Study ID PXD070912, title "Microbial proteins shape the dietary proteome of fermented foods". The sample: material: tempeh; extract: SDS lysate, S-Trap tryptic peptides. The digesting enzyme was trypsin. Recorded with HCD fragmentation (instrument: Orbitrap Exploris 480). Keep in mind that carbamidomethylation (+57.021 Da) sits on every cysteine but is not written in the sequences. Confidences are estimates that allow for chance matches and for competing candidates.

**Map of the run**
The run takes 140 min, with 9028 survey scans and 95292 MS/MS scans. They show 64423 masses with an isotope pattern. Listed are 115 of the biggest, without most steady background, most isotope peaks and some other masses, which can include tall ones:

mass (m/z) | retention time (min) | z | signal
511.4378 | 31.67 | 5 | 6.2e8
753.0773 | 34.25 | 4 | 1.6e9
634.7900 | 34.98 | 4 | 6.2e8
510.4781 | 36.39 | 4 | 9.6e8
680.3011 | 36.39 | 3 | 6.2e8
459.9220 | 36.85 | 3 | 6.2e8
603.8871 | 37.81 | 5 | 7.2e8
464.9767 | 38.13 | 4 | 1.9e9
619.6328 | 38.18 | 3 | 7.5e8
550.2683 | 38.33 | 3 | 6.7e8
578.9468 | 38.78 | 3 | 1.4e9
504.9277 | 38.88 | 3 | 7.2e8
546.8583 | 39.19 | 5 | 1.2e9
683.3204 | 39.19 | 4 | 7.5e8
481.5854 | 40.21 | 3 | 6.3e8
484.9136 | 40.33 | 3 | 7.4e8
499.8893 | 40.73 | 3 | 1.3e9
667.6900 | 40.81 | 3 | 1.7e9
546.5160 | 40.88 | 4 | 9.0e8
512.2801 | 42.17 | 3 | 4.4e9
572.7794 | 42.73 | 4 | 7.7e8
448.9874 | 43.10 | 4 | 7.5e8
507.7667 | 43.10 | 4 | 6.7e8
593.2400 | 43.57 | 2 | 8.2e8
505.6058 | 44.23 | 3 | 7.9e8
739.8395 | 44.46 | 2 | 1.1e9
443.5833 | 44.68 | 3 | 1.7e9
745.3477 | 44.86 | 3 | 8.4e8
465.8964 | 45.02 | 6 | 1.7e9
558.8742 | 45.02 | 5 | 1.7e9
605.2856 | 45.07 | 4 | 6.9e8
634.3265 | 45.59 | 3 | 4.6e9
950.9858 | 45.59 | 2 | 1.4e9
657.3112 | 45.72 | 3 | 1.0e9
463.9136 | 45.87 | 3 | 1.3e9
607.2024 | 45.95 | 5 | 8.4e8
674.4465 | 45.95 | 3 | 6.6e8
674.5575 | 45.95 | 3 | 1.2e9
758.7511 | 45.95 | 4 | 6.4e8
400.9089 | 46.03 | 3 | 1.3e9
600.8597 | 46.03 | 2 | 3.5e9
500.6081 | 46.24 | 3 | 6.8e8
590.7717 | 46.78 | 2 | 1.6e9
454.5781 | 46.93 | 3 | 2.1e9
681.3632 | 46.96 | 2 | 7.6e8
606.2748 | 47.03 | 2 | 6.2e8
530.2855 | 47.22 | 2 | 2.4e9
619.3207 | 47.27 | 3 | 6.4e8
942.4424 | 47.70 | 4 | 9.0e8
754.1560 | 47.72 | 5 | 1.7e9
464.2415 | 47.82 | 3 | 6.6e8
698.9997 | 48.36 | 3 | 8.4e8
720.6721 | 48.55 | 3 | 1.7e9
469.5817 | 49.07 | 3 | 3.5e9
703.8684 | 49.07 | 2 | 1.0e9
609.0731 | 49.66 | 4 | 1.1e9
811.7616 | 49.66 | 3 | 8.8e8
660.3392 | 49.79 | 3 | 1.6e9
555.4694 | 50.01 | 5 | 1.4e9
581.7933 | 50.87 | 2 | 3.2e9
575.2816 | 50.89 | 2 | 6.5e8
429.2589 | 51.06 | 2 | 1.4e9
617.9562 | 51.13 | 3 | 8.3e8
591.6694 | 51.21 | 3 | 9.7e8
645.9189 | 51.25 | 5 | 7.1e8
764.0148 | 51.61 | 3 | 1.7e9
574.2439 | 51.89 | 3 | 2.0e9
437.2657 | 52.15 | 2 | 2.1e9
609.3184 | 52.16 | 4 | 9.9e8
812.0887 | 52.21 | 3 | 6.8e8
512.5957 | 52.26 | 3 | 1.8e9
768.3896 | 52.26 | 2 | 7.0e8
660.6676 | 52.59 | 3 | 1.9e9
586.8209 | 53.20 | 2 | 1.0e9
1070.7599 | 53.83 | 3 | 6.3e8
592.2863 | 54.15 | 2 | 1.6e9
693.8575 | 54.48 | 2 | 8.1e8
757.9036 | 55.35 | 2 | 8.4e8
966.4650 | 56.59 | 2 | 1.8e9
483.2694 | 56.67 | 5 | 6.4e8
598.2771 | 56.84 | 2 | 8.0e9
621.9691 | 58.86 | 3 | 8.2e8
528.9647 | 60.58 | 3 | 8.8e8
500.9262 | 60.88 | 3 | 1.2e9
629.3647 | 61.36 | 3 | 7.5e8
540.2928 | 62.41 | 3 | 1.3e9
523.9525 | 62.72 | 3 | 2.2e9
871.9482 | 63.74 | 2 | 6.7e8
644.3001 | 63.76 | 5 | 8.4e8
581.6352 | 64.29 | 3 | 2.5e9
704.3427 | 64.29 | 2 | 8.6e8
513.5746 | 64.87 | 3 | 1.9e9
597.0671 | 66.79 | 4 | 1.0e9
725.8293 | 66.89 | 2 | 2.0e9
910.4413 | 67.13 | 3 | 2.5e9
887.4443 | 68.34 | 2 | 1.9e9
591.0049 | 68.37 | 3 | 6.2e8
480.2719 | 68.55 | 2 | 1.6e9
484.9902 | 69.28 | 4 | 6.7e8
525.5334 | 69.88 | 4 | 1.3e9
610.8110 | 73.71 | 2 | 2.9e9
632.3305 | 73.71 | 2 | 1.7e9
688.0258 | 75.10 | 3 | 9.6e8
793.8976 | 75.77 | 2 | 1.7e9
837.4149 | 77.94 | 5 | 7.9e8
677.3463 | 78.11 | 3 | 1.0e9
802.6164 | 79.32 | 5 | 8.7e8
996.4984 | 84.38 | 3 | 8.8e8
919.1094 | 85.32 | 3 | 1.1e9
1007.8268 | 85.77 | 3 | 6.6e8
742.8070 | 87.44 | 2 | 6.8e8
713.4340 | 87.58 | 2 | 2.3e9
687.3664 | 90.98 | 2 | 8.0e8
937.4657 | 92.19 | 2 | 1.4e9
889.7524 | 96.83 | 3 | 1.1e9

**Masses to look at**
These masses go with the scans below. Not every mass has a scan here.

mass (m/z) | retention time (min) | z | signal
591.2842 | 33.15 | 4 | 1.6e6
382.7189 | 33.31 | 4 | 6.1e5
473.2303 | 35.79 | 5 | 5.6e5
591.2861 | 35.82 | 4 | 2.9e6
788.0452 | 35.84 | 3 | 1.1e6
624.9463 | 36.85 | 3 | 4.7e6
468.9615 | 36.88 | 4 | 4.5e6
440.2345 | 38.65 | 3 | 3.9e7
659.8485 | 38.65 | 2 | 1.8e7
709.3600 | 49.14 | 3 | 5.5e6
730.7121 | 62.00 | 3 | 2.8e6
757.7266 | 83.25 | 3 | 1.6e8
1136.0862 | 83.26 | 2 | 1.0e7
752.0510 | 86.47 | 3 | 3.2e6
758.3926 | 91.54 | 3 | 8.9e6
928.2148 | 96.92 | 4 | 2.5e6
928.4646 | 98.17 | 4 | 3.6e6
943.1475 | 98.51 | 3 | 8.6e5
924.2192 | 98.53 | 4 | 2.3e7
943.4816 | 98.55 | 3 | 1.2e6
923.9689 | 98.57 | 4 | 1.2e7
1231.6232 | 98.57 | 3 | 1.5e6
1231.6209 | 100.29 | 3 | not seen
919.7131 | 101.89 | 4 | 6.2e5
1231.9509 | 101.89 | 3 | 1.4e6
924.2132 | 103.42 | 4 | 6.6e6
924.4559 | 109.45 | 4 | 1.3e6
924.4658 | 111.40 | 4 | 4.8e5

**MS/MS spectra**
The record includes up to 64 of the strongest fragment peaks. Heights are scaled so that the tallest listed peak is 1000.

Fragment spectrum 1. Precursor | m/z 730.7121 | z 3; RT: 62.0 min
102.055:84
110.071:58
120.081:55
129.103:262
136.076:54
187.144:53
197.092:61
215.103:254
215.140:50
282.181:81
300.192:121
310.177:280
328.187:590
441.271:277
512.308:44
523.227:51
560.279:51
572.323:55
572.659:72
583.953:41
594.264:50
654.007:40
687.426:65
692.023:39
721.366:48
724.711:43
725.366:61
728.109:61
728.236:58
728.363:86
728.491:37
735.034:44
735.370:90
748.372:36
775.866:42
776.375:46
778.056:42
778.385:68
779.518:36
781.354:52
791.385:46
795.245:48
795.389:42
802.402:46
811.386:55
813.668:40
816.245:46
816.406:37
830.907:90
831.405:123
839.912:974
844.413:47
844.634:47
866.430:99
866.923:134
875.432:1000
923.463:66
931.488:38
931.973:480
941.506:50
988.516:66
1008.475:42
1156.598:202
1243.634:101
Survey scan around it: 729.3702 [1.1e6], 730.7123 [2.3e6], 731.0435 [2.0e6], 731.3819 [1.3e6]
Leading candidate: [Acetyl]-ATLIAPSNHSPQEDAEALRK, probability 90%
Fragment annotation:
875.43 y16^2
839.91 y15^2
328.19 b3
931.97 y17^2
310.18 b3-18
441.27 b4
129.10 y1-18
215.10 b2
1156.60 y10
866.92 y16-17^2
831.41 y15-17^2
300.19 a3
1243.63 y11
866.43 y16-18^2
830.91 y15-18^2
102.06 immonium E
282.18 internal-IAP
923.46 y17-17^2
988.52 y18^2
197.09 b2-18
110.07 immonium H
187.14 internal-TL-28
523.23 internal-PSNHS
215.14 internal-TL
791.39 y14^2
512.31 b5
724.71 precursor-18^3
931.49 y8

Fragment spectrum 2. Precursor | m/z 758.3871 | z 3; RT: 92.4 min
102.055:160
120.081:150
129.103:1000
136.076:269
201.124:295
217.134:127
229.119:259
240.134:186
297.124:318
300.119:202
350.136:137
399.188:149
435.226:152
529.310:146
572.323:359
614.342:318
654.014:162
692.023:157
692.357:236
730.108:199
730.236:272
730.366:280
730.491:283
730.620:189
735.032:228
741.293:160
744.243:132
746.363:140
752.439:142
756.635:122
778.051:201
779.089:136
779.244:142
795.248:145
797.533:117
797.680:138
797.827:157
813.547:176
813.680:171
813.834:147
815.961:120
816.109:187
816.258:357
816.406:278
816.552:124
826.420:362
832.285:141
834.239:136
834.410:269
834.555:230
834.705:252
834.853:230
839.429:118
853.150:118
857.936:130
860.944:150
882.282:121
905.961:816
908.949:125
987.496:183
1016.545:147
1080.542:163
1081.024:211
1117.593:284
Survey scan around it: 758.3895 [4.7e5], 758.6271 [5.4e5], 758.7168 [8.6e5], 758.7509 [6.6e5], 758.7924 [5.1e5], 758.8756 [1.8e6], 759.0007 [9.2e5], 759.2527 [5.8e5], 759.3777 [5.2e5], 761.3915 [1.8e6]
Leading candidate: IN[Deamidated]AYPSVDLVMDKPN[Deamidated]GPVWR, probability 60%; or INAYPSVDLVMDKPN[Deamidated]GPVWR as its M+1 isotope, probability 5%; or something else, probability 35%
The extra dalton could be deamidation or an isotope peak.
Fragment annotation (top candidate):
905.96 y16^2
826.42 y7
614.34 y5
201.12 a2
136.08 immonium Y
229.12 b2
987.50 y17^2
399.19 internal-PSVD
746.36 b7
350.14 internal-N[Deamidated]AY

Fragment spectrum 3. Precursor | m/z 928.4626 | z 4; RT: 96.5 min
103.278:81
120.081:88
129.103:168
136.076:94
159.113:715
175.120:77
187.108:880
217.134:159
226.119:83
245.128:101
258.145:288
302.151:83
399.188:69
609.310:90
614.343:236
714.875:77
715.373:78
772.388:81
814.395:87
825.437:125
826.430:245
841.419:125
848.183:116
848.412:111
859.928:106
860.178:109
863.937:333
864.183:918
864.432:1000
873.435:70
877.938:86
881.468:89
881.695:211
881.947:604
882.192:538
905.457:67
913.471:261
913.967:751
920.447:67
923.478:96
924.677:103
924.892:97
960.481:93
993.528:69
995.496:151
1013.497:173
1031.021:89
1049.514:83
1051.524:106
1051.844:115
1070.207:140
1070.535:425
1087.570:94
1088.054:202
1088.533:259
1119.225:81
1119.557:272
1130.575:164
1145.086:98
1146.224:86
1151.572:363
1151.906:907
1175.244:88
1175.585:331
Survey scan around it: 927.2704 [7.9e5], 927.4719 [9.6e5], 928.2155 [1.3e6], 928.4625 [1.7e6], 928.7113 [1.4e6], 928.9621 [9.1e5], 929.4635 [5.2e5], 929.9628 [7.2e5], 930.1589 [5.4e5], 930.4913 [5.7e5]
Leading candidate: SVAPFGLCFNSNKINAYPSVDLVM[Oxidation]DKPN[Deamidated]GPVWR as its M+1 isotope, probability 60%; or SVAPFGLCFNSNKIN[Deamidated]AYPSVDLVM[Oxidation]DKPN[Deamidated]GPVWR, probability 25%; or something else, probability 15%
The extra dalton could be deamidation or an isotope peak.
Fragment annotation (top candidate):
1151.91 y30^3 isotope
187.11 b2
913.97 y16^2
159.11 a2
881.95 y31^4 isotope
882.19 y31^4 2nd isotope
1070.54 y28^3 isotope
1151.57 y30^3
1175.59 y31^3 isotope
258.15 b3
1119.56 y29^3 isotope
826.43 y7
614.34 y5
881.70 y31^4
1088.05 y19^2
1013.50 y26^3
995.50 y17^2
1070.21 y28^3
1051.84 b29^3
1051.52 y9-18
136.08 immonium Y
1031.02 y18^2
120.08 immonium F
1175.24 y31^3
814.40 b8-18
302.15 internal-PFG
772.39 y13^2
1119.23 y29^3
715.37 y12^2 isotope
175.12 y1
714.88 y12^2
399.19 internal-PSVD
905.46 y16-17^2

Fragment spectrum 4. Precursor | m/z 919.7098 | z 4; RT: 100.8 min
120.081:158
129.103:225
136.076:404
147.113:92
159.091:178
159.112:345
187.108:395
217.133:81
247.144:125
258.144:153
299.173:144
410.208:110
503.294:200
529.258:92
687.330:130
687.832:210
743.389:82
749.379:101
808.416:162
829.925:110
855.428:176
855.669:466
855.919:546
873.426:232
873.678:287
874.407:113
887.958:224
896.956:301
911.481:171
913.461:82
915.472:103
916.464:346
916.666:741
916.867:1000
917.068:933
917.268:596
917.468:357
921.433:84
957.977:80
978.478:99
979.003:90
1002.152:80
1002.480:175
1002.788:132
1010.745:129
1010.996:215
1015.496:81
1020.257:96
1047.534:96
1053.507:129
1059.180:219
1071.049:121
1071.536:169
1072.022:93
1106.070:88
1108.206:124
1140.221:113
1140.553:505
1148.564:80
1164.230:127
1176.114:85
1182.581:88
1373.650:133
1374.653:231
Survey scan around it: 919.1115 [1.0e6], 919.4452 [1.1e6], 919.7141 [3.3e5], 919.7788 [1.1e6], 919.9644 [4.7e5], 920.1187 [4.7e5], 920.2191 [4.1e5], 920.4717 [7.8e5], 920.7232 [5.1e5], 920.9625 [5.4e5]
Leading candidate: SVAPFGLCFNSNKINAYPSVDLVMDKPN[Ammonia-loss]GPVWR, probability 35%; or something else, probability 65%
Fragment annotation:
136.08 immonium Y
187.11 b2
159.11 a2
896.96 y16^2
887.96 y16-18^2
159.09 immonium W
855.43 y30^4
1002.48 y26^3 isotope
808.42 y7
120.08 immonium F
258.14 b3
299.17 internal-INA
1071.05 y19^2
1140.22 y30^3
978.48 y17^2
1182.58 y10
1002.15 y26^3

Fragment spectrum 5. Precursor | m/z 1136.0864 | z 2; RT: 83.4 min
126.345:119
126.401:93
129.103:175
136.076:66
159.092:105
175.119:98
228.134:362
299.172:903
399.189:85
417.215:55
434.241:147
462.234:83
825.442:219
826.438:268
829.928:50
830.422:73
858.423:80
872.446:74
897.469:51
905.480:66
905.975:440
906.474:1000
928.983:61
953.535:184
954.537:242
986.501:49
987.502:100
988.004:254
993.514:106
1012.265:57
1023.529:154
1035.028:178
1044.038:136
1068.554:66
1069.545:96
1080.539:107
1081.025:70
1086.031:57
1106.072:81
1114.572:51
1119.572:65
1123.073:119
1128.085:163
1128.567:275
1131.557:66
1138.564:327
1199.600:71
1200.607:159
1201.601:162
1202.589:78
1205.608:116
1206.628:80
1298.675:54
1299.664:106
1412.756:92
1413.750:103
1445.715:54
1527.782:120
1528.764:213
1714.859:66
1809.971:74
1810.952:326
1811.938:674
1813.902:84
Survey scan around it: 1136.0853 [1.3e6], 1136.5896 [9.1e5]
Leading candidate: INAYPSVDLVMDKPNGPVWR, probability 99%
Fragment annotation:
299.17 b3
228.13 b2
825.44 y7
953.54 y8
434.24 a4
159.09 immonium W
175.12 y1
399.19 internal-PSVD
462.23 b4
1199.60 y10
905.48 y16^2
1068.55 y9
1714.86 b16
136.08 immonium Y
1298.68 y11

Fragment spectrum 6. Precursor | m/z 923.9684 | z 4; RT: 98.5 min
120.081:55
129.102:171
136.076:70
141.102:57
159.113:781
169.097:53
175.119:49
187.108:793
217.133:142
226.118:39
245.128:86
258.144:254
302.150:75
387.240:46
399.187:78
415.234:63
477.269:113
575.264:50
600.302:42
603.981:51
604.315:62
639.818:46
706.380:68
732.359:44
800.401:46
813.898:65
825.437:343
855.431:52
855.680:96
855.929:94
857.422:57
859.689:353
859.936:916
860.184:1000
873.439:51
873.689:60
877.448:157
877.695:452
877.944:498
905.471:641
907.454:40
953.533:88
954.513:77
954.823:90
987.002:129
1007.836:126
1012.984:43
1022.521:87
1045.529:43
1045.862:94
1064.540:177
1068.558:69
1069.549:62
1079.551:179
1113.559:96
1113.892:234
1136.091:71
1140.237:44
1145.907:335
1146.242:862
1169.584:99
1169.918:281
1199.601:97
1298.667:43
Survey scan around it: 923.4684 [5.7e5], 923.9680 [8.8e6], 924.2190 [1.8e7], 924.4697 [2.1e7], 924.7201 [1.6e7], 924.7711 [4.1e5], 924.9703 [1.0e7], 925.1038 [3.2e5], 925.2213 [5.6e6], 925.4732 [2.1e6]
Relative to scan 5, this peptide measures about 1421.69 Da heavier. Recurring here: scan 5's y1, y7, y8, y9, y10, y11 and y16^2.
Leading candidate: SVAPFGLCFNSNKINAYPSVDLVMDKPNGPVWR, probability 99%
Fragment annotation:
1146.24 y30^3 isotope
187.11 b2
159.11 a2
905.47 y16^2
825.44 y7
1145.91 y30^3
1169.92 y31^3 isotope
258.14 b3
1113.89 y29^3 isotope
1079.55 y19^2
1064.54 y28^3
217.13 internal-PF-28
987.00 y17^2
1007.84 y26^3
477.27 y8^2
1169.58 y31^3
1199.60 y10
1113.56 y29^3
1045.86 y27^3 isotope
953.53 y8
1022.52 y18^2
245.13 internal-PF
399.19 internal-PSVD
302.15 internal-PFG
1136.09 y20^2
136.08 immonium Y
1068.56 y9
706.38 y12^2
415.23 internal-VAPF
604.32 y16^3 isotope
120.08 immonium F
169.10 b2-18
603.98 y16^3
575.26 internal-PFGLC
175.12 y1
1298.67 y11
1045.53 y27^3
600.30 y10^2

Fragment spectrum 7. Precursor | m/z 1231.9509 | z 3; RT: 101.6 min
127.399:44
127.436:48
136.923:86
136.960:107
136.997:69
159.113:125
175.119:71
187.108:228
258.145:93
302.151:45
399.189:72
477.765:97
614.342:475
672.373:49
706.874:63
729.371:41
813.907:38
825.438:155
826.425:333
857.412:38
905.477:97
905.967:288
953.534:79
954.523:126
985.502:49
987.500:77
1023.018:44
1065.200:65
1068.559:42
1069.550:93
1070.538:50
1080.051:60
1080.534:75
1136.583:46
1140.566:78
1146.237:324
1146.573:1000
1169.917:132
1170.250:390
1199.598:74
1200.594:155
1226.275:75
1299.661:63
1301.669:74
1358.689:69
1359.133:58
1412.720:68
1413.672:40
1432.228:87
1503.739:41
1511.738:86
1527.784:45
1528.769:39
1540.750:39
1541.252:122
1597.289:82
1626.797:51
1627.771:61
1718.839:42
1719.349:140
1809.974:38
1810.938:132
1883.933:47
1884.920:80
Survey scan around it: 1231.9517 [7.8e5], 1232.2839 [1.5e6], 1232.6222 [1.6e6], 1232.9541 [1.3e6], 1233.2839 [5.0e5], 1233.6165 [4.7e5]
Against scan 6, this peptide measures about 0.99 Da heavier. Recurring here: that scan's b2, b3 and y1. Moved by the same mass, divided by the ion's charge: scan 6's y7 to 826.43, y8 to 954.52, y8^2 to 477.77, y9 to 1069.55, y10 to 1200.59.
Leading candidate: SVAPFGLCFNSNKINAYPSVDLVMDKPN[Deamidated]GPVWR, probability 99%
Fragment annotation:
1146.57 y30^3 isotope
614.34 y5
1170.25 y31^3 isotope
826.43 y7
1146.24 y30^3
905.97 y16^2
187.11 b2
1200.59 y10
1719.35 y30^2 isotope
1169.92 y31^3
1810.94 y16
954.52 y8
159.11 a2
1541.25 b28^2 isotope
477.77 y8^2
258.15 b3
1069.55 y9
1511.74 y26^2
987.50 y17^2
1226.28 precursor-17^3
399.19 internal-PSVD
175.12 y1
1412.72 y12
706.87 y12^2
1299.66 y11
1080.05 y19^2
672.37 b7
1883.93 b17
1136.58 y20^2
1527.78 y13
302.15 internal-PFG
1023.02 y18^2
1718.84 y30^2
729.37 y6
1540.75 b28^2
813.91 y14^2

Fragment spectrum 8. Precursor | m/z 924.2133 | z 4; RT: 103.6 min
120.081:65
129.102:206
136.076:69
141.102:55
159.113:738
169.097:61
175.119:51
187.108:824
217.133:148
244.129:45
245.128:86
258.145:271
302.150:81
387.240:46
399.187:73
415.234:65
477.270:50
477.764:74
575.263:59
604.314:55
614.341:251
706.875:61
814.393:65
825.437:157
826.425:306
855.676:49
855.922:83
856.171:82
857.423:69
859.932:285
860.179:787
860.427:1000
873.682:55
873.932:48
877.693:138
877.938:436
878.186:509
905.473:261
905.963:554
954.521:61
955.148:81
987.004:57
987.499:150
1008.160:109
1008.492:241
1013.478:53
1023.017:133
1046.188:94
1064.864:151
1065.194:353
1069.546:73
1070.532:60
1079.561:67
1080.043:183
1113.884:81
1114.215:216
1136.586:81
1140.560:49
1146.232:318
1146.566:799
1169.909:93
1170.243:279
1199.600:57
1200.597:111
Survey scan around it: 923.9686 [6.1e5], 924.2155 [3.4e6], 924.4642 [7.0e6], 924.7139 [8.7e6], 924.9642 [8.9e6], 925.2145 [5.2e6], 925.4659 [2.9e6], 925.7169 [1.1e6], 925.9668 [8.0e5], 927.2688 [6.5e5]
The same neutral mass as scan 7, in a different charge state, but 2 min later. Recurring here: that scan's y12^2, y16^2, y17^2, y18^2, y19^2, y20^2, y30^3 and y31^3.
Leading candidate: SVAPFGLCFNSNKINAYPSVDLVMDKPN[Deamidated]GPVWR, probability 98%
Fragment annotation:
860.43 y30^4 2nd isotope
187.11 b2
1146.57 y30^3 isotope
860.18 y30^4 isotope
159.11 a2
905.96 y16^2
878.19 y31^4 2nd isotope
877.94 y31^4 isotope
1065.19 y28^3 isotope
1146.23 y30^3
826.43 y7
859.93 y30^4
1170.24 y31^3 isotope
258.15 b3
614.34 y5
1008.49 y26^3 isotope
1114.22 y29^3 isotope
1080.04 y19^2
1064.86 y28^3
987.50 y17^2
217.13 internal-PF-28
877.69 y31^4
1023.02 y18^2
1200.60 y10
1008.16 y26^3
1169.91 y31^3
245.13 internal-PF
1136.59 y20^2
1113.88 y29^3
302.15 internal-PFG
477.76 y8^2
1069.55 y9
399.19 internal-PSVD
136.08 immonium Y
120.08 immonium F
814.39 b8-18
415.23 internal-VAPF
706.88 y12^2
169.10 b2-18
954.52 y8
575.26 internal-PFGLC
604.31 y16^3
175.12 y1
244.13 internal-DK

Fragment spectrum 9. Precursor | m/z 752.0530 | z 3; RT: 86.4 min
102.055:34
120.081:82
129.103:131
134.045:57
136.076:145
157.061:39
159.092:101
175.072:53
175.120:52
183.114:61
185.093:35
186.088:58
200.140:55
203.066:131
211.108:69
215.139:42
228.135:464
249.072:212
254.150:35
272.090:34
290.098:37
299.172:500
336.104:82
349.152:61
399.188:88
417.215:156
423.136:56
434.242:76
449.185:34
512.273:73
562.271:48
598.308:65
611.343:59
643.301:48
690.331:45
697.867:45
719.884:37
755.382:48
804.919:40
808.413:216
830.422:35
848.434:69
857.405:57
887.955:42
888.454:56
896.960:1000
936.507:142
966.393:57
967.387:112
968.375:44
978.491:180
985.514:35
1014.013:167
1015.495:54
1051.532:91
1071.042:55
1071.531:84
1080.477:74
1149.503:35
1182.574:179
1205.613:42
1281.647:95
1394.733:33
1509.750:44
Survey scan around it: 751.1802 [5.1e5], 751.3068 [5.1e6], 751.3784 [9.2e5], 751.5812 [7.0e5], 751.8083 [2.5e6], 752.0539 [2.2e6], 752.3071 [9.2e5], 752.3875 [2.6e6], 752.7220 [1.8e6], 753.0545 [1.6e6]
Against scan 5, the neutral mass is about 17.02 Da lighter. Recurring here: scan 5's b2, b3 and y1. Moved by the same mass: that scan's y7 to 808.41, y8 to 936.51, y9 to 1051.53, y10 to 1182.57, y11 to 1281.65.
Leading candidate: INAYPSVDLVMDKPN[Ammonia-loss]GPVWR, probability 70%; or something else, probability 30%
Fragment annotation:
896.96 y16^2
299.17 b3
228.14 b2
808.41 y7
978.49 y17^2
1182.57 y10
1014.01 y18^2
136.08 immonium Y
936.51 y8
159.09 immonium W
1281.65 y11
1051.53 y9
399.19 internal-PSVD
512.27 internal-PSVDL
211.11 b2-17
848.43 y15^2
349.15 internal-NAY
611.34 internal-PSVDLV
186.09 internal-NA
888.45 y16-17^2
200.14 a2
1071.04 y19^2
175.12 y1
755.38 y13^2
697.87 y12^2
1509.75 y13
887.96 y16-18^2
804.92 y14^2
185.09 internal-PS
254.15 internal-GPV
1394.73 y12

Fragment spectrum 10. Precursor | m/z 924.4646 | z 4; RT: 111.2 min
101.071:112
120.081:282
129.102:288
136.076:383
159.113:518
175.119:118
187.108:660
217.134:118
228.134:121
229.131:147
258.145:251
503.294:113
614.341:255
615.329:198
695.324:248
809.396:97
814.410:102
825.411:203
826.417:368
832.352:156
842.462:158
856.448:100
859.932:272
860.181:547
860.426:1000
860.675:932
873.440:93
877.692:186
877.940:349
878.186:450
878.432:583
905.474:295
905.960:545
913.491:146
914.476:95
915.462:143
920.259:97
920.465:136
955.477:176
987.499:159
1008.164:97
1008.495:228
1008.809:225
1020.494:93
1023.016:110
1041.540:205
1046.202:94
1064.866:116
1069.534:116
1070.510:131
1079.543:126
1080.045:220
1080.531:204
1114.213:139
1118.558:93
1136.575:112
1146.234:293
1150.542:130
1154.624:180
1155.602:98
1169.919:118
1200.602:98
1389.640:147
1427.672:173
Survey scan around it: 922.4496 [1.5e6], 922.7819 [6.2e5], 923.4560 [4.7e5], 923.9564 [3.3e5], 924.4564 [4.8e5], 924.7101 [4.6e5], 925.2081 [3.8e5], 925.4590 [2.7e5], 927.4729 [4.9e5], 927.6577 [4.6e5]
Leading candidate: SVAPFGLCFNSNKINAYPSVDLVMDKPN[Deamidated]GPVWR as its M+1 isotope, probability 90%
Fragment annotation:
860.43 y30^4 2nd isotope
860.68 y30^4 3rd isotope
187.11 b2
878.43 y31^4 3rd isotope
860.18 y30^4 isotope
905.96 y16^2
159.11 a2
878.19 y31^4 2nd isotope
136.08 immonium Y
826.42 y7
877.94 y31^4 isotope
1146.23 y30^3
120.08 immonium F
859.93 y30^4
614.34 y5
258.15 b3
1008.50 y26^3 isotope
1080.05 y19^2
825.41 b15^2
877.69 y31^4
987.50 y17^2
175.12 y1
1169.92 y31^3
1069.53 y9
1064.87 y28^3
1136.58 y20^2
1023.02 y18^2
1200.60 y10
1008.16 y26^3
809.40 y7-17

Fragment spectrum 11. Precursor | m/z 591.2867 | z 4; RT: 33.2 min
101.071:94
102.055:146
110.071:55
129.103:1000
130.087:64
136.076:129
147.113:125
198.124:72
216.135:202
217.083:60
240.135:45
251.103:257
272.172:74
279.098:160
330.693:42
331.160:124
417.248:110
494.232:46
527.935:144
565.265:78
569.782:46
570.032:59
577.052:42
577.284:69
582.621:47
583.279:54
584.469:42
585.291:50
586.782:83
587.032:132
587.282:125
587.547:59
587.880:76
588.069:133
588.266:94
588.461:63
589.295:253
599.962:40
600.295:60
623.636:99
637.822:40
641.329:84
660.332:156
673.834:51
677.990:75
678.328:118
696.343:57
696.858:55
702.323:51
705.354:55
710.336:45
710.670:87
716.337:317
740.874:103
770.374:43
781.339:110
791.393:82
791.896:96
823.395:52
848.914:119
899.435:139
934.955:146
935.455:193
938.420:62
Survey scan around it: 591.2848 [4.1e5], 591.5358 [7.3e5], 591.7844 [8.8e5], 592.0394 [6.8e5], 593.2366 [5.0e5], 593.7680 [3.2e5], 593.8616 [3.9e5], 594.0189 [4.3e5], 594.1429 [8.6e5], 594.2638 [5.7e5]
Leading candidate: SKDYATDTAQKSKDYAGDAAQK, probability 99%
Fragment annotation:
129.10 y1-18
716.34 y20^3
251.10 internal-DY-28
589.30 y6
216.14 b2
935.46 y18^2 isotope
279.10 internal-DY
660.33 y7
934.96 y18^2
527.94 y15^3
899.44 y17^2
587.03 precursor-17^4
136.08 immonium Y
147.11 y1
587.28 precursor-17^4 isotope
331.16 b3
848.91 y16^2
678.33 y19^3 isotope
417.25 y4
781.34 b7
740.87 y14^2
623.64 y18^3
791.90 y15^2 isotope
101.07 immonium Q
641.33 y12^2
586.78 precursor-18^4
791.39 y15^2
565.27 b5
677.99 y19^3
198.12 b2-18
577.28 y11^2
130.09 y1-17
938.42 y9
600.30 y17^3 isotope
217.08 internal-TD
696.34 y13-18^2
705.35 y13^2
823.40 y8
494.23 b4
770.37 b14^2
599.96 y17^3

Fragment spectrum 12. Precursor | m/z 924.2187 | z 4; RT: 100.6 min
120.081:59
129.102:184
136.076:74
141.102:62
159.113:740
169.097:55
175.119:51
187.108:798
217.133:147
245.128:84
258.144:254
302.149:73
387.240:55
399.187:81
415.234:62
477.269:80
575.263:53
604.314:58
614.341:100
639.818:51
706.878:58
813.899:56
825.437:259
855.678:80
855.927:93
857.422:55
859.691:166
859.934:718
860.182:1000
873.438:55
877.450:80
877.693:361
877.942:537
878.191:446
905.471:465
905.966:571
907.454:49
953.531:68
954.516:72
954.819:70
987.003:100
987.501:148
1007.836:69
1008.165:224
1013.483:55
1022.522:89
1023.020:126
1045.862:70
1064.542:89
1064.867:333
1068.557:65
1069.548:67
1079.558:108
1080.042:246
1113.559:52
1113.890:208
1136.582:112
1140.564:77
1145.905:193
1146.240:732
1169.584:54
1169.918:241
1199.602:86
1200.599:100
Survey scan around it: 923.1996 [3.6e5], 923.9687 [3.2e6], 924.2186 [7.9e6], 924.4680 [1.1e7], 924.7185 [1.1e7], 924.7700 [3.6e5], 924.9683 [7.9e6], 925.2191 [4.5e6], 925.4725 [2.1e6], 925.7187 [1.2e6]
Leading candidate: SVAPFGLCFNSNKINAYPSVDLVMDKPNGPVWR as its M+1 isotope, probability 30%; or SVAPFGLCFNSNKIN[Deamidated]AYPSVDLVMDKPNGPVWR, probability 30%; or something else, probability 40%
The extra dalton could be deamidation or an isotope peak.
Fragment annotation (top candidate):
187.11 b2
159.11 a2
1146.24 y30^3 isotope
905.97 y16^2 isotope
905.47 y16^2
825.44 y7
258.14 b3
1169.92 y31^3 isotope
1008.17 y26^3 isotope
1113.89 y29^3 isotope
1145.91 y30^3
987.50 y17^2 isotope
1023.02 y18^2 isotope
1200.60 y10 isotope
614.34 y5
987.00 y17^2
1022.52 y18^2
1199.60 y10
399.19 internal-PSVD
477.27 y8^2
136.08 immonium Y
302.15 internal-PFG
1007.84 y26^3
953.53 y8
1068.56 y9
415.23 internal-VAPF
120.08 immonium F
169.10 b2-18
1169.58 y31^3
575.26 internal-PFGLC
1113.56 y29^3
175.12 y1

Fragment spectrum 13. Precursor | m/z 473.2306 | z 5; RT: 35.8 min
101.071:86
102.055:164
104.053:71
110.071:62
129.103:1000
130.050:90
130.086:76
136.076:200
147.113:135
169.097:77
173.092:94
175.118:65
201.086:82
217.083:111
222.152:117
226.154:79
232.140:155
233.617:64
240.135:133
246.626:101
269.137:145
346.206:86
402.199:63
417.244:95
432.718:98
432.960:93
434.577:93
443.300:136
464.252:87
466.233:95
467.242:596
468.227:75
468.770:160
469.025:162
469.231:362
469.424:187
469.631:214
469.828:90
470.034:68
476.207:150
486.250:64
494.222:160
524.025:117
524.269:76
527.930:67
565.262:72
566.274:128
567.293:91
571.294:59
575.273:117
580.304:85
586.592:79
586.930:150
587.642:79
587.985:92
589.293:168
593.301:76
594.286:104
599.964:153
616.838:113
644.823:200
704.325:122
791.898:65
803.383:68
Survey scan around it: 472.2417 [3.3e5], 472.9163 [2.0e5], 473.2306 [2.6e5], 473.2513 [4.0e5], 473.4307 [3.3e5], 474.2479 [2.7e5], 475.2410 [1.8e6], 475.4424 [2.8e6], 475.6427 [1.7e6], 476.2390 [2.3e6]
Same neutral mass as scan 11, in a different charge state, but 3 min later. The peaks in common include scan 11's b4, b5, y1, y4, y6, y15^3 and y17^3.
Leading candidate: SKDYATDTAQKSKDYAGDAAQK, probability 90%
Fragment annotation:
129.10 y1-18
469.63 precursor-18^5
136.08 immonium Y
589.29 y6
494.22 b4
599.96 y17^3
476.21 b4-18
147.11 y1
566.27 y16^3
417.24 y4
469.83 precursor-17^5
101.07 immonium Q
346.21 y3
130.09 y1-17
565.26 b5
527.93 y15^3

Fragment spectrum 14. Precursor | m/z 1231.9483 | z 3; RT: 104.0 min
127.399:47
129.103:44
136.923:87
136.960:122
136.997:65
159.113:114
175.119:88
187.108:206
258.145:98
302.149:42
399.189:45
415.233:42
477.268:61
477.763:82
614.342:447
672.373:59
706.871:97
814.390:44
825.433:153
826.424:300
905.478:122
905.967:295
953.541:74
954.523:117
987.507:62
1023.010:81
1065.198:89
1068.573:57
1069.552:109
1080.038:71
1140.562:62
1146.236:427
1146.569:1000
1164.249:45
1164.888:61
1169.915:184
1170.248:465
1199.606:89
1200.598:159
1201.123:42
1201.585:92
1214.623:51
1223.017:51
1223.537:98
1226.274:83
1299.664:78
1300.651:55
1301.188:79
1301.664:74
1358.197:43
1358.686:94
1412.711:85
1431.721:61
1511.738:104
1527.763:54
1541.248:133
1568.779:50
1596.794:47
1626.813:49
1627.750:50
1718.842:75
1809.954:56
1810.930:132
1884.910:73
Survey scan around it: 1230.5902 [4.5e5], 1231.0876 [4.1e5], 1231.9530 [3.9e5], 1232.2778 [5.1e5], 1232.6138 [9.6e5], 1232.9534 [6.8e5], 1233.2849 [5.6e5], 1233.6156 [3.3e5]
The same neutral mass as scan 8, in a different charge state and at about the same time. The peaks in common include scan 8's y10, y12^2, y16^2, y17^2, y18^2, y19^2, y30^3 and y31^3.
Leading candidate: SVAPFGLCFNSNKINAYPSVDLVMDKPN[Deamidated]GPVWR, probability 98%
Fragment annotation:
1146.57 y30^3 isotope
1170.25 y31^3 isotope
614.34 y5
1146.24 y30^3
826.42 y7
905.97 y16^2
187.11 b2
1169.92 y31^3
1200.60 y10
1810.93 y16
954.52 y8
159.11 a2
1069.55 y9
1511.74 y26^2
258.15 b3
706.87 y12^2
175.12 y1
1226.27 precursor-17^3
477.76 y8^2
1023.01 y18^2
1299.66 y11
1718.84 y30^2
1080.04 y19^2
987.51 y17^2
1431.72 y25^2
672.37 b7
1527.76 y13
1626.81 y14
1596.79 y28^2
399.19 internal-PSVD
814.39 b8-18
1358.20 y24^2
415.23 internal-VAPF
302.15 internal-PFG

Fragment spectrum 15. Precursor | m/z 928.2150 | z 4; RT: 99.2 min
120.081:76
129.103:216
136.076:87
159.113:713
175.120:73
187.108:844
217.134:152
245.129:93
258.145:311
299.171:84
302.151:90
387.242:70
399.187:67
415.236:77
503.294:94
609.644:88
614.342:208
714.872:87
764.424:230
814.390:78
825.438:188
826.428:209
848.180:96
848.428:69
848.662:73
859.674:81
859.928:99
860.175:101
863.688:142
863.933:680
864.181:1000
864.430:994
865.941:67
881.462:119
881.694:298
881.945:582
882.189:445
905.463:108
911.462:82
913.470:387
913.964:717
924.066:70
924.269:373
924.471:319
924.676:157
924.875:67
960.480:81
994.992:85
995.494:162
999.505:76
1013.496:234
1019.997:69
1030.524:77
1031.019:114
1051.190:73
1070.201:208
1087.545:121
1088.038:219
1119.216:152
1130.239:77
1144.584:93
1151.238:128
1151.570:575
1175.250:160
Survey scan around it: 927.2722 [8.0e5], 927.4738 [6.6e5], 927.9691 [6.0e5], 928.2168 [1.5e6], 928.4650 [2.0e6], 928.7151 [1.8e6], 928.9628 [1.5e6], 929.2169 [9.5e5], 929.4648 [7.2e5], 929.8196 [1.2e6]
Against scan 7, this peptide measures about 16.00 Da heavier. Shared peaks include scan 7's b2, b3, y1, y5 and y7. Shifted by that mass, divided by the ion's charge: scan 7's y12^2 to 714.87, y16^2 to 913.96, y17^2 to 995.49, y18^2 to 1031.02, y19^2 to 1088.04.
Leading candidate: SVAPFGLCFNSNKINAYPSVDLVM[Oxidation]DKPN[Deamidated]GPVWR, probability 85%; or something else, probability 15%
Fragment annotation:
864.18 y30^4 isotope
864.43 y30^4 2nd isotope
187.11 b2
913.96 y16^2
159.11 a2
863.93 y30^4
881.95 y31^4 isotope
1151.57 y30^3
882.19 y31^4 2nd isotope
258.15 b3
881.69 y31^4
1013.50 y26^3
1088.04 y19^2
826.43 y7
1070.20 y28^3
614.34 y5
995.49 y17^2
1175.25 y31^3
217.13 internal-PF-28
1119.22 y29^3
1031.02 y18^2
905.46 y16-17^2
245.13 internal-PF
1144.58 y20^2
302.15 internal-PFG
609.64 y16^3
136.08 immonium Y
714.87 y12^2
299.17 internal-INA
814.39 b8-18
415.24 internal-VAPF
120.08 immonium F
175.12 y1
1051.19 y27^3
399.19 internal-PSVD

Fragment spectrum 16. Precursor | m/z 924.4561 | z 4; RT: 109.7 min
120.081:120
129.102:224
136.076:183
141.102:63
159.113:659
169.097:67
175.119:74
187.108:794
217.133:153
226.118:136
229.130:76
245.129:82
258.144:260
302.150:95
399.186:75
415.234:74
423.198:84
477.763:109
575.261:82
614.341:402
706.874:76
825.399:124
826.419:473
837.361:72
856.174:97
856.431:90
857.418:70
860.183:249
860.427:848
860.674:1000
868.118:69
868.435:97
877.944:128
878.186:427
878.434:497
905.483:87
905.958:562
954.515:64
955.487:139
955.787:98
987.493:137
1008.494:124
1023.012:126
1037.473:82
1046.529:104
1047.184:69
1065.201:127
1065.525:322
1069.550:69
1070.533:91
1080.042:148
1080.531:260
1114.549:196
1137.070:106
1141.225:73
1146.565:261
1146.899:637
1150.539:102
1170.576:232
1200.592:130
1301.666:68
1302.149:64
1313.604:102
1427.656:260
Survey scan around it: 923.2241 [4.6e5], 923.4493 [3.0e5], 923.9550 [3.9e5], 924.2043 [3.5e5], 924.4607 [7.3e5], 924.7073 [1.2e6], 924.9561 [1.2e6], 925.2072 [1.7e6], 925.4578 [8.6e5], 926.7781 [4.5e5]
Against scan 7, this peptide measures about 0.96 Da heavier. Shared peaks include that scan's y8, y8^2, y9, y10, y12^2, y16^2, y17^2 and y18^2. Shifted by that mass, divided by the ion's charge: that scan's y19^2 to 1080.53, y20^2 to 1137.07, y30^3 to 1146.57.
Leading candidate: SVAPFGLCFNSNKIN[Deamidated]AYPSVDLVMDKPN[Deamidated]GPVWR, probability 80%; or SVAPFGLCFNSN[Deamidated]KINAYPSVDLVMDKPN[Deamidated]GPVWR, probability 10%
Localization is not certain.
Fragment annotation (top candidate):
187.11 b2
159.11 a2
1146.90 y30^3 isotope
905.96 y16^2
826.42 y7
614.34 y5
1146.57 y30^3
258.14 b3
1080.53 y19^2
136.08 immonium Y
217.13 internal-PF-28
987.49 y17^2
1200.59 y10
1065.20 y28^3
1023.01 y18^2
1008.49 y26^3
120.08 immonium F
477.76 y8^2
1137.07 y20^2
302.15 internal-PFG
245.13 internal-PF
575.26 internal-PFGLC
706.87 y12^2
399.19 internal-PSVD
175.12 y1
415.23 internal-VAPF
1069.55 y9
868.12 y23^3
1301.67 y23^2
169.10 b2-18
954.52 y8

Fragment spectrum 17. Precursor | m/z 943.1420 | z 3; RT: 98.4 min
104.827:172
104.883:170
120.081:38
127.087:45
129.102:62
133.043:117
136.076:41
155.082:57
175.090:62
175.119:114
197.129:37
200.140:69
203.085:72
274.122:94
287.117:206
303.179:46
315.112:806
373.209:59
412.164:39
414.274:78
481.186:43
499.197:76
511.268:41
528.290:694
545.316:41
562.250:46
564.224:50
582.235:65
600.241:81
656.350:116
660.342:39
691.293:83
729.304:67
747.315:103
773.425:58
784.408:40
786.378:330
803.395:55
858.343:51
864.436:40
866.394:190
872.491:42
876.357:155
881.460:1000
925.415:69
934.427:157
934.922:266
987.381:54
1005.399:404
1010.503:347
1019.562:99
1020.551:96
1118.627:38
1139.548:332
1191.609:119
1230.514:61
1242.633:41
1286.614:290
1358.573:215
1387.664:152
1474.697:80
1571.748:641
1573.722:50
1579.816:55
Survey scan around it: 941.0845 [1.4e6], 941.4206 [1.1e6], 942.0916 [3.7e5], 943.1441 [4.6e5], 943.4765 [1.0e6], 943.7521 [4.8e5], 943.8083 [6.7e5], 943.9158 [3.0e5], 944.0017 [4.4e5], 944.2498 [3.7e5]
Leading candidate: AMAATPADVKEYPNSYVFVIDMPGLK, probability 90%
Fragment annotation:
528.29 y5-17
1191.61 y21^2
1019.56 y9
274.12 b3
414.27 y4
203.09 b2
129.10 y1-18
175.09 a2
773.43 y7
1579.82 y14
872.49 y8
545.32 y5
136.08 immonium Y
660.34 y6
120.08 immonium F
1118.63 y10

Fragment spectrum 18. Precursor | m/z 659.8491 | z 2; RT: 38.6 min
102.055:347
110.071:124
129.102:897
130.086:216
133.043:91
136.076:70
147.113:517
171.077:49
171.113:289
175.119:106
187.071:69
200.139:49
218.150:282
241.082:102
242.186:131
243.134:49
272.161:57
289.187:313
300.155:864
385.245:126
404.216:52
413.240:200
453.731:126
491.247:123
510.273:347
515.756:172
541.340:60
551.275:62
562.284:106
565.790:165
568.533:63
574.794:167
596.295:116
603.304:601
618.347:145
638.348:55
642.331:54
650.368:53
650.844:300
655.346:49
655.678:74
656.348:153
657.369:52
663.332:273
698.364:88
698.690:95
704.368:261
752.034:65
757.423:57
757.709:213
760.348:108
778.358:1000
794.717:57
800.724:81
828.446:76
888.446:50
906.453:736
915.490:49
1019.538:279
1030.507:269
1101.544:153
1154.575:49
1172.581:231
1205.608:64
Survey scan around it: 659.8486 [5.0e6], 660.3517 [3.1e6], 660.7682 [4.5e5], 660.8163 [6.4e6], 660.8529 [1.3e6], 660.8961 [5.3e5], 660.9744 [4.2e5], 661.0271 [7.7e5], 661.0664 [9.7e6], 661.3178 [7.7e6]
Leading candidate: LGELKDTASDAAK, probability 99%
Fragment annotation:
778.36 y8
129.10 y1-18
300.16 b3
906.45 y9
603.30 y12^2
147.11 y1
102.06 immonium E
510.27 y10^2
289.19 y3
650.84 precursor-18^2
171.11 b2
218.15 y2
1019.54 y10
663.33 y7
1030.51 b10
1172.58 b12
130.09 y1-17
413.24 b4
515.76 b10^2
574.79 y11^2
565.79 y11-18^2
1101.54 b11
242.19 internal-LK
453.73 y9^2
385.25 a4
491.25 y5
760.35 y8-18
562.28 y6
828.45 b8
187.07 internal-GE
1205.61 y12
551.28 b11^2
541.34 b5
272.16 a3
638.35 b6-18
404.22 y4
888.45 y9-18
200.14 y2-18
1154.58 b12-18
243.13 internal-EL

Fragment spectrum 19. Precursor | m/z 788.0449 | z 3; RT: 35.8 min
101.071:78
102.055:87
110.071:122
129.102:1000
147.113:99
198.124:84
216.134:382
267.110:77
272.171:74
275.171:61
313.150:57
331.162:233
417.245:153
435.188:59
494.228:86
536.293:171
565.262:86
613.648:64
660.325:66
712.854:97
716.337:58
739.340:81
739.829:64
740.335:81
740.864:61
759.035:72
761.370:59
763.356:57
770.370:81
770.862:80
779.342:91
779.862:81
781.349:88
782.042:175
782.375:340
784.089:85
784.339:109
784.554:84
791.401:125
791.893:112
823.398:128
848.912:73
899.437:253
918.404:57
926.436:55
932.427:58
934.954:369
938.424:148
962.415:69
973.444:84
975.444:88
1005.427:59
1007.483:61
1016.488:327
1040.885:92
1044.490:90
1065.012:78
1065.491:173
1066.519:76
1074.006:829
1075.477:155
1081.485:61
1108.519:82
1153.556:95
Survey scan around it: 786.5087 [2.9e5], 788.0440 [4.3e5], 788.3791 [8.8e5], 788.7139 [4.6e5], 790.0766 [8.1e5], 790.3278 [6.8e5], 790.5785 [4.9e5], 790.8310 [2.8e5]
Same neutral mass as scan 13, in a different charge state and at about the same time. The peaks in common include scan 13's b4, b5, y1 and y4.
Leading candidate: SKDYATDTAQKSKDYAGDAAQK, probability 99%
Fragment annotation:
129.10 y1-18
1074.01 y20^2
216.13 b2
934.95 y18^2
782.38 precursor-17^3
1016.49 y19^2
899.44 y17^2
331.16 b3
782.04 precursor-18^3
1065.49 y20-17^2
417.25 y4
938.42 y9
823.40 y8
791.40 y15^2
147.11 y1
712.85 b13^2
1153.56 y11
1044.49 b20^2
781.35 b7
494.23 b4
565.26 b5
198.12 b2-18
973.44 b18^2
1108.52 b21^2
770.37 b14^2
101.07 immonium Q
1066.52 y10
848.91 y16^2
759.04 y21^3
660.33 y7
1081.49 b10
1007.48 y19-18^2
275.17 y2
761.37 b14-18^2
716.34 y20^3
313.15 b3-18
926.44 y18-17^2

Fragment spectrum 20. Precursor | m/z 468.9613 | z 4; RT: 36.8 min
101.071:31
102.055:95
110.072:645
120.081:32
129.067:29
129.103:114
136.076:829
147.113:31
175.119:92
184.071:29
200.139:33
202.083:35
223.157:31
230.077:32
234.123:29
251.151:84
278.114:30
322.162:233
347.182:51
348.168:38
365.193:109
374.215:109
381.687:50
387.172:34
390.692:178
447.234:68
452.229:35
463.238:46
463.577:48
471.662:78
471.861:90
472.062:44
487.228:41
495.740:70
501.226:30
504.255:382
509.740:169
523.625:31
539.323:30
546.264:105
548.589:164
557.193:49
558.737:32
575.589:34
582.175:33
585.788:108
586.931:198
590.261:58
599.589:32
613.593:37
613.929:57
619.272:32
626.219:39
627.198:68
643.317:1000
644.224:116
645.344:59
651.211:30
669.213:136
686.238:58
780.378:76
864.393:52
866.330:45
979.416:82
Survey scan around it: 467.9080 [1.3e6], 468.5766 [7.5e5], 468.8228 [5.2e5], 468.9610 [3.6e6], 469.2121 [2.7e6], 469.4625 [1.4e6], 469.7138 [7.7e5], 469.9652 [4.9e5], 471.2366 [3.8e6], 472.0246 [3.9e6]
Leading candidate: NDDRDSYNLHPGDAQR, probability 99%
Fragment annotation:
643.32 y6
136.08 immonium Y
110.07 immonium H
504.26 y9^2
322.16 y6^2
586.93 y15^3
390.69 y7^2
548.59 y14^3
365.19 internal-NLH
374.22 y3
585.79 y10^2
546.26 y5
175.12 y1
251.15 internal-LH
780.38 y7
495.74 y9-17^2
447.23 y8^2
686.24 b6-17
381.69 y7-18^2
866.33 b7
202.08 a2
230.08 b2
223.16 internal-LH-28
101.07 immonium Q
278.11 internal-YN

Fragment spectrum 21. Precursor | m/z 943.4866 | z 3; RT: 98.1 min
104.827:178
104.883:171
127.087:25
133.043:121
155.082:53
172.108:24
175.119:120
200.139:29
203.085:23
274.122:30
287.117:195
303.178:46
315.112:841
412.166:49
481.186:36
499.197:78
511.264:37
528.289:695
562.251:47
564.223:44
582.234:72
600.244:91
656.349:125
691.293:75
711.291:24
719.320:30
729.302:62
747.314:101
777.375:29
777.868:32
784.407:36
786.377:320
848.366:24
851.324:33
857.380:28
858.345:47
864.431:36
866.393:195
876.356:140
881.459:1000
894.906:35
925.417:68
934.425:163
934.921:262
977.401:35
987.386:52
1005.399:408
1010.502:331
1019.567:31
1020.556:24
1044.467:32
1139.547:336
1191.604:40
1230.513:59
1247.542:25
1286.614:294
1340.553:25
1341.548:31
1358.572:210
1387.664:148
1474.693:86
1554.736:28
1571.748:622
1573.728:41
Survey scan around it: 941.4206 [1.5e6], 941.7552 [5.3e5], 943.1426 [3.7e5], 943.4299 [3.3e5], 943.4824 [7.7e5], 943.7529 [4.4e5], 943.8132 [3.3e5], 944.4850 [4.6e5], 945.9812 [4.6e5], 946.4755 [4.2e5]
Leading candidate: no peptide assigned

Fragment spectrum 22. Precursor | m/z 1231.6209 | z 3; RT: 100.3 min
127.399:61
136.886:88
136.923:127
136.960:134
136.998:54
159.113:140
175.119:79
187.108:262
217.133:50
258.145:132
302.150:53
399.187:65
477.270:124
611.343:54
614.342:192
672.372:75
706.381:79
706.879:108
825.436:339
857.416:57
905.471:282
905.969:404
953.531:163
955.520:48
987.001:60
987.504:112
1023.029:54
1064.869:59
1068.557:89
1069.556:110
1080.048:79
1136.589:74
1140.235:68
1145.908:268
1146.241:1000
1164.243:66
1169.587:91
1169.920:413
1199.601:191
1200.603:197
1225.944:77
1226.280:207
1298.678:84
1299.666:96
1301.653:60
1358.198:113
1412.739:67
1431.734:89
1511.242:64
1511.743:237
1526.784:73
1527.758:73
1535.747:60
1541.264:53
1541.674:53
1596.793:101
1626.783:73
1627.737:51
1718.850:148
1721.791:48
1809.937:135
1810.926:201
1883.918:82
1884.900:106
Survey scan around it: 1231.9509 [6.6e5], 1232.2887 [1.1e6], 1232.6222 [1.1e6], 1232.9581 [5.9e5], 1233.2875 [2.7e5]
The same neutral mass as scan 6, at another charge, but 2 min later. The peaks in common include that scan's y9, y10, y11, y12^2, y16^2, y17^2, y30^3 and y31^3.
Leading candidate: SVAPFGLCFNSNKINAYPSVDLVMDKPNGPVWR, probability 90%
Fragment annotation:
1146.24 y30^3 isotope
905.97 y16^2 isotope
825.44 y7
905.47 y16^2
1145.91 y30^3
187.11 b2
1226.28 precursor-17^3 isotope
1810.93 y16 isotope
1200.60 y10 isotope
614.34 y5
1199.60 y10
953.53 y8
159.11 a2
1809.94 y16
258.15 b3
477.27 y8^2
987.50 y17^2 isotope
1069.56 y9 isotope
706.88 y12^2 isotope
1169.59 y31^3
1068.56 y9
1298.68 y11
1883.92 b17
175.12 y1
706.38 y12^2
1225.94 precursor-17^3
672.37 b7
1526.78 y13
399.19 internal-PSVD
1511.24 y26^2
987.00 y17^2
611.34 internal-PSVDLV
302.15 internal-PFG

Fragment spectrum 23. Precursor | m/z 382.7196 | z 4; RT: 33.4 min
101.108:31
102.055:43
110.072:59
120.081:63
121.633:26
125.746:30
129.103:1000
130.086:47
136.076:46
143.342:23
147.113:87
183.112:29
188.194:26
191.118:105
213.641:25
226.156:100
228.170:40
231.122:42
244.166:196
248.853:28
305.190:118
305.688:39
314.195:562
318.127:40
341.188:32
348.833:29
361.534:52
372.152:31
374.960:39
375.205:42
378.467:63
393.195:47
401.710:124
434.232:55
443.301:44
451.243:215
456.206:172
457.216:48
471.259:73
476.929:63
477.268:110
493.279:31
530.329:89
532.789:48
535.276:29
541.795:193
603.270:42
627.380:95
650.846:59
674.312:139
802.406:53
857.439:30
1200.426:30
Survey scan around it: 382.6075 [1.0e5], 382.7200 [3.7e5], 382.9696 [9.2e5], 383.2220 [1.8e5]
Leading candidate: VKAFPKDDPSKAPK, probability 99%
Fragment annotation:
129.10 y1-18
314.20 y6^2
451.24 b8^2
244.17 y2
541.80 y10^2
456.21 internal-PKDD
305.19 y6-18^2
226.16 y2-18
627.38 y6
530.33 y5
147.11 y1
120.08 immonium F
378.47 precursor-17^4
476.93 y13^3
650.85 y12^2
434.23 y12^3
361.53 y10^3
532.79 y10-18^2
130.09 y1-17
443.30 y4
228.17 b2
493.28 y9^2
101.11 immonium K
857.44 y8
213.64 y4-17^2

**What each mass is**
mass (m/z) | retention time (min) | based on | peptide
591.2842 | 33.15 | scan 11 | SKDYATDTAQKSKDYAGDAAQK
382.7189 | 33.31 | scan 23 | VKAFPKDDPSKAPK
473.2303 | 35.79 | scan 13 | SKDYATDTAQKSKDYAGDAAQK
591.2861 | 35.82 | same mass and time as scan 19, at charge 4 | SKDYATDTAQKSKDYAGDAAQK
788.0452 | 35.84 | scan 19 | SKDYATDTAQKSKDYAGDAAQK
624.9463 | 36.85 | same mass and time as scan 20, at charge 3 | NDDRDSYNLHPGDAQR
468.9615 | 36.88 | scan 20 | NDDRDSYNLHPGDAQR
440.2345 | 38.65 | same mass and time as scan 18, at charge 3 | LGELKDTASDAAK
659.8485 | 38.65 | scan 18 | LGELKDTASDAAK
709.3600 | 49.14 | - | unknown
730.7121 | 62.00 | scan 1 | [Acetyl]-ATLIAPSNHSPQEDAEALRK
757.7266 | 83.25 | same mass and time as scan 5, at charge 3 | INAYPSVDLVMDKPNGPVWR
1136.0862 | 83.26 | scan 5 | INAYPSVDLVMDKPNGPVWR
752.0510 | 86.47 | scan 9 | INAYPSVDLVMDKPN[Ammonia-loss]GPVWR (uncertain)
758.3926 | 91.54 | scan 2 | IN[Deamidated]AYPSVDLVMDKPN[Deamidated]GPVWR (uncertain)
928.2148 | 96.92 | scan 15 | SVAPFGLCFNSNKINAYPSVDLVM[Oxidation]DKPN[Deamidated]GPVWR
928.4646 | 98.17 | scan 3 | SVAPFGLCFNSNKINAYPSVDLVM[Oxidation]DKPN[Deamidated]GPVWR as its M+1 isotope (uncertain)
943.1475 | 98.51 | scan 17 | AMAATPADVKEYPNSYVFVIDMPGLK
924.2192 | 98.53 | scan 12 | SVAPFGLCFNSNKINAYPSVDLVMDKPNGPVWR as its M+1 isotope (only a guess)
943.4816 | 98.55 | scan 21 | unknown
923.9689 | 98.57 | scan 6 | SVAPFGLCFNSNKINAYPSVDLVMDKPNGPVWR
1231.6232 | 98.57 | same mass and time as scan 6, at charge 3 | SVAPFGLCFNSNKINAYPSVDLVMDKPNGPVWR
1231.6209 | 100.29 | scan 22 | SVAPFGLCFNSNKINAYPSVDLVMDKPNGPVWR
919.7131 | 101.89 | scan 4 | SVAPFGLCFNSNKINAYPSVDLVMDKPN[Ammonia-loss]GPVWR (only a guess)
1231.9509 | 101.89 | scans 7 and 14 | SVAPFGLCFNSNKINAYPSVDLVMDKPN[Deamidated]GPVWR
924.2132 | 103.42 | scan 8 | SVAPFGLCFNSNKINAYPSVDLVMDKPN[Deamidated]GPVWR
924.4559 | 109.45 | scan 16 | SVAPFGLCFNSNKIN[Deamidated]AYPSVDLVMDKPN[Deamidated]GPVWR (site uncertain)
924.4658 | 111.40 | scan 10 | SVAPFGLCFNSNKINAYPSVDLVMDKPN[Deamidated]GPVWR as its M+1 isotope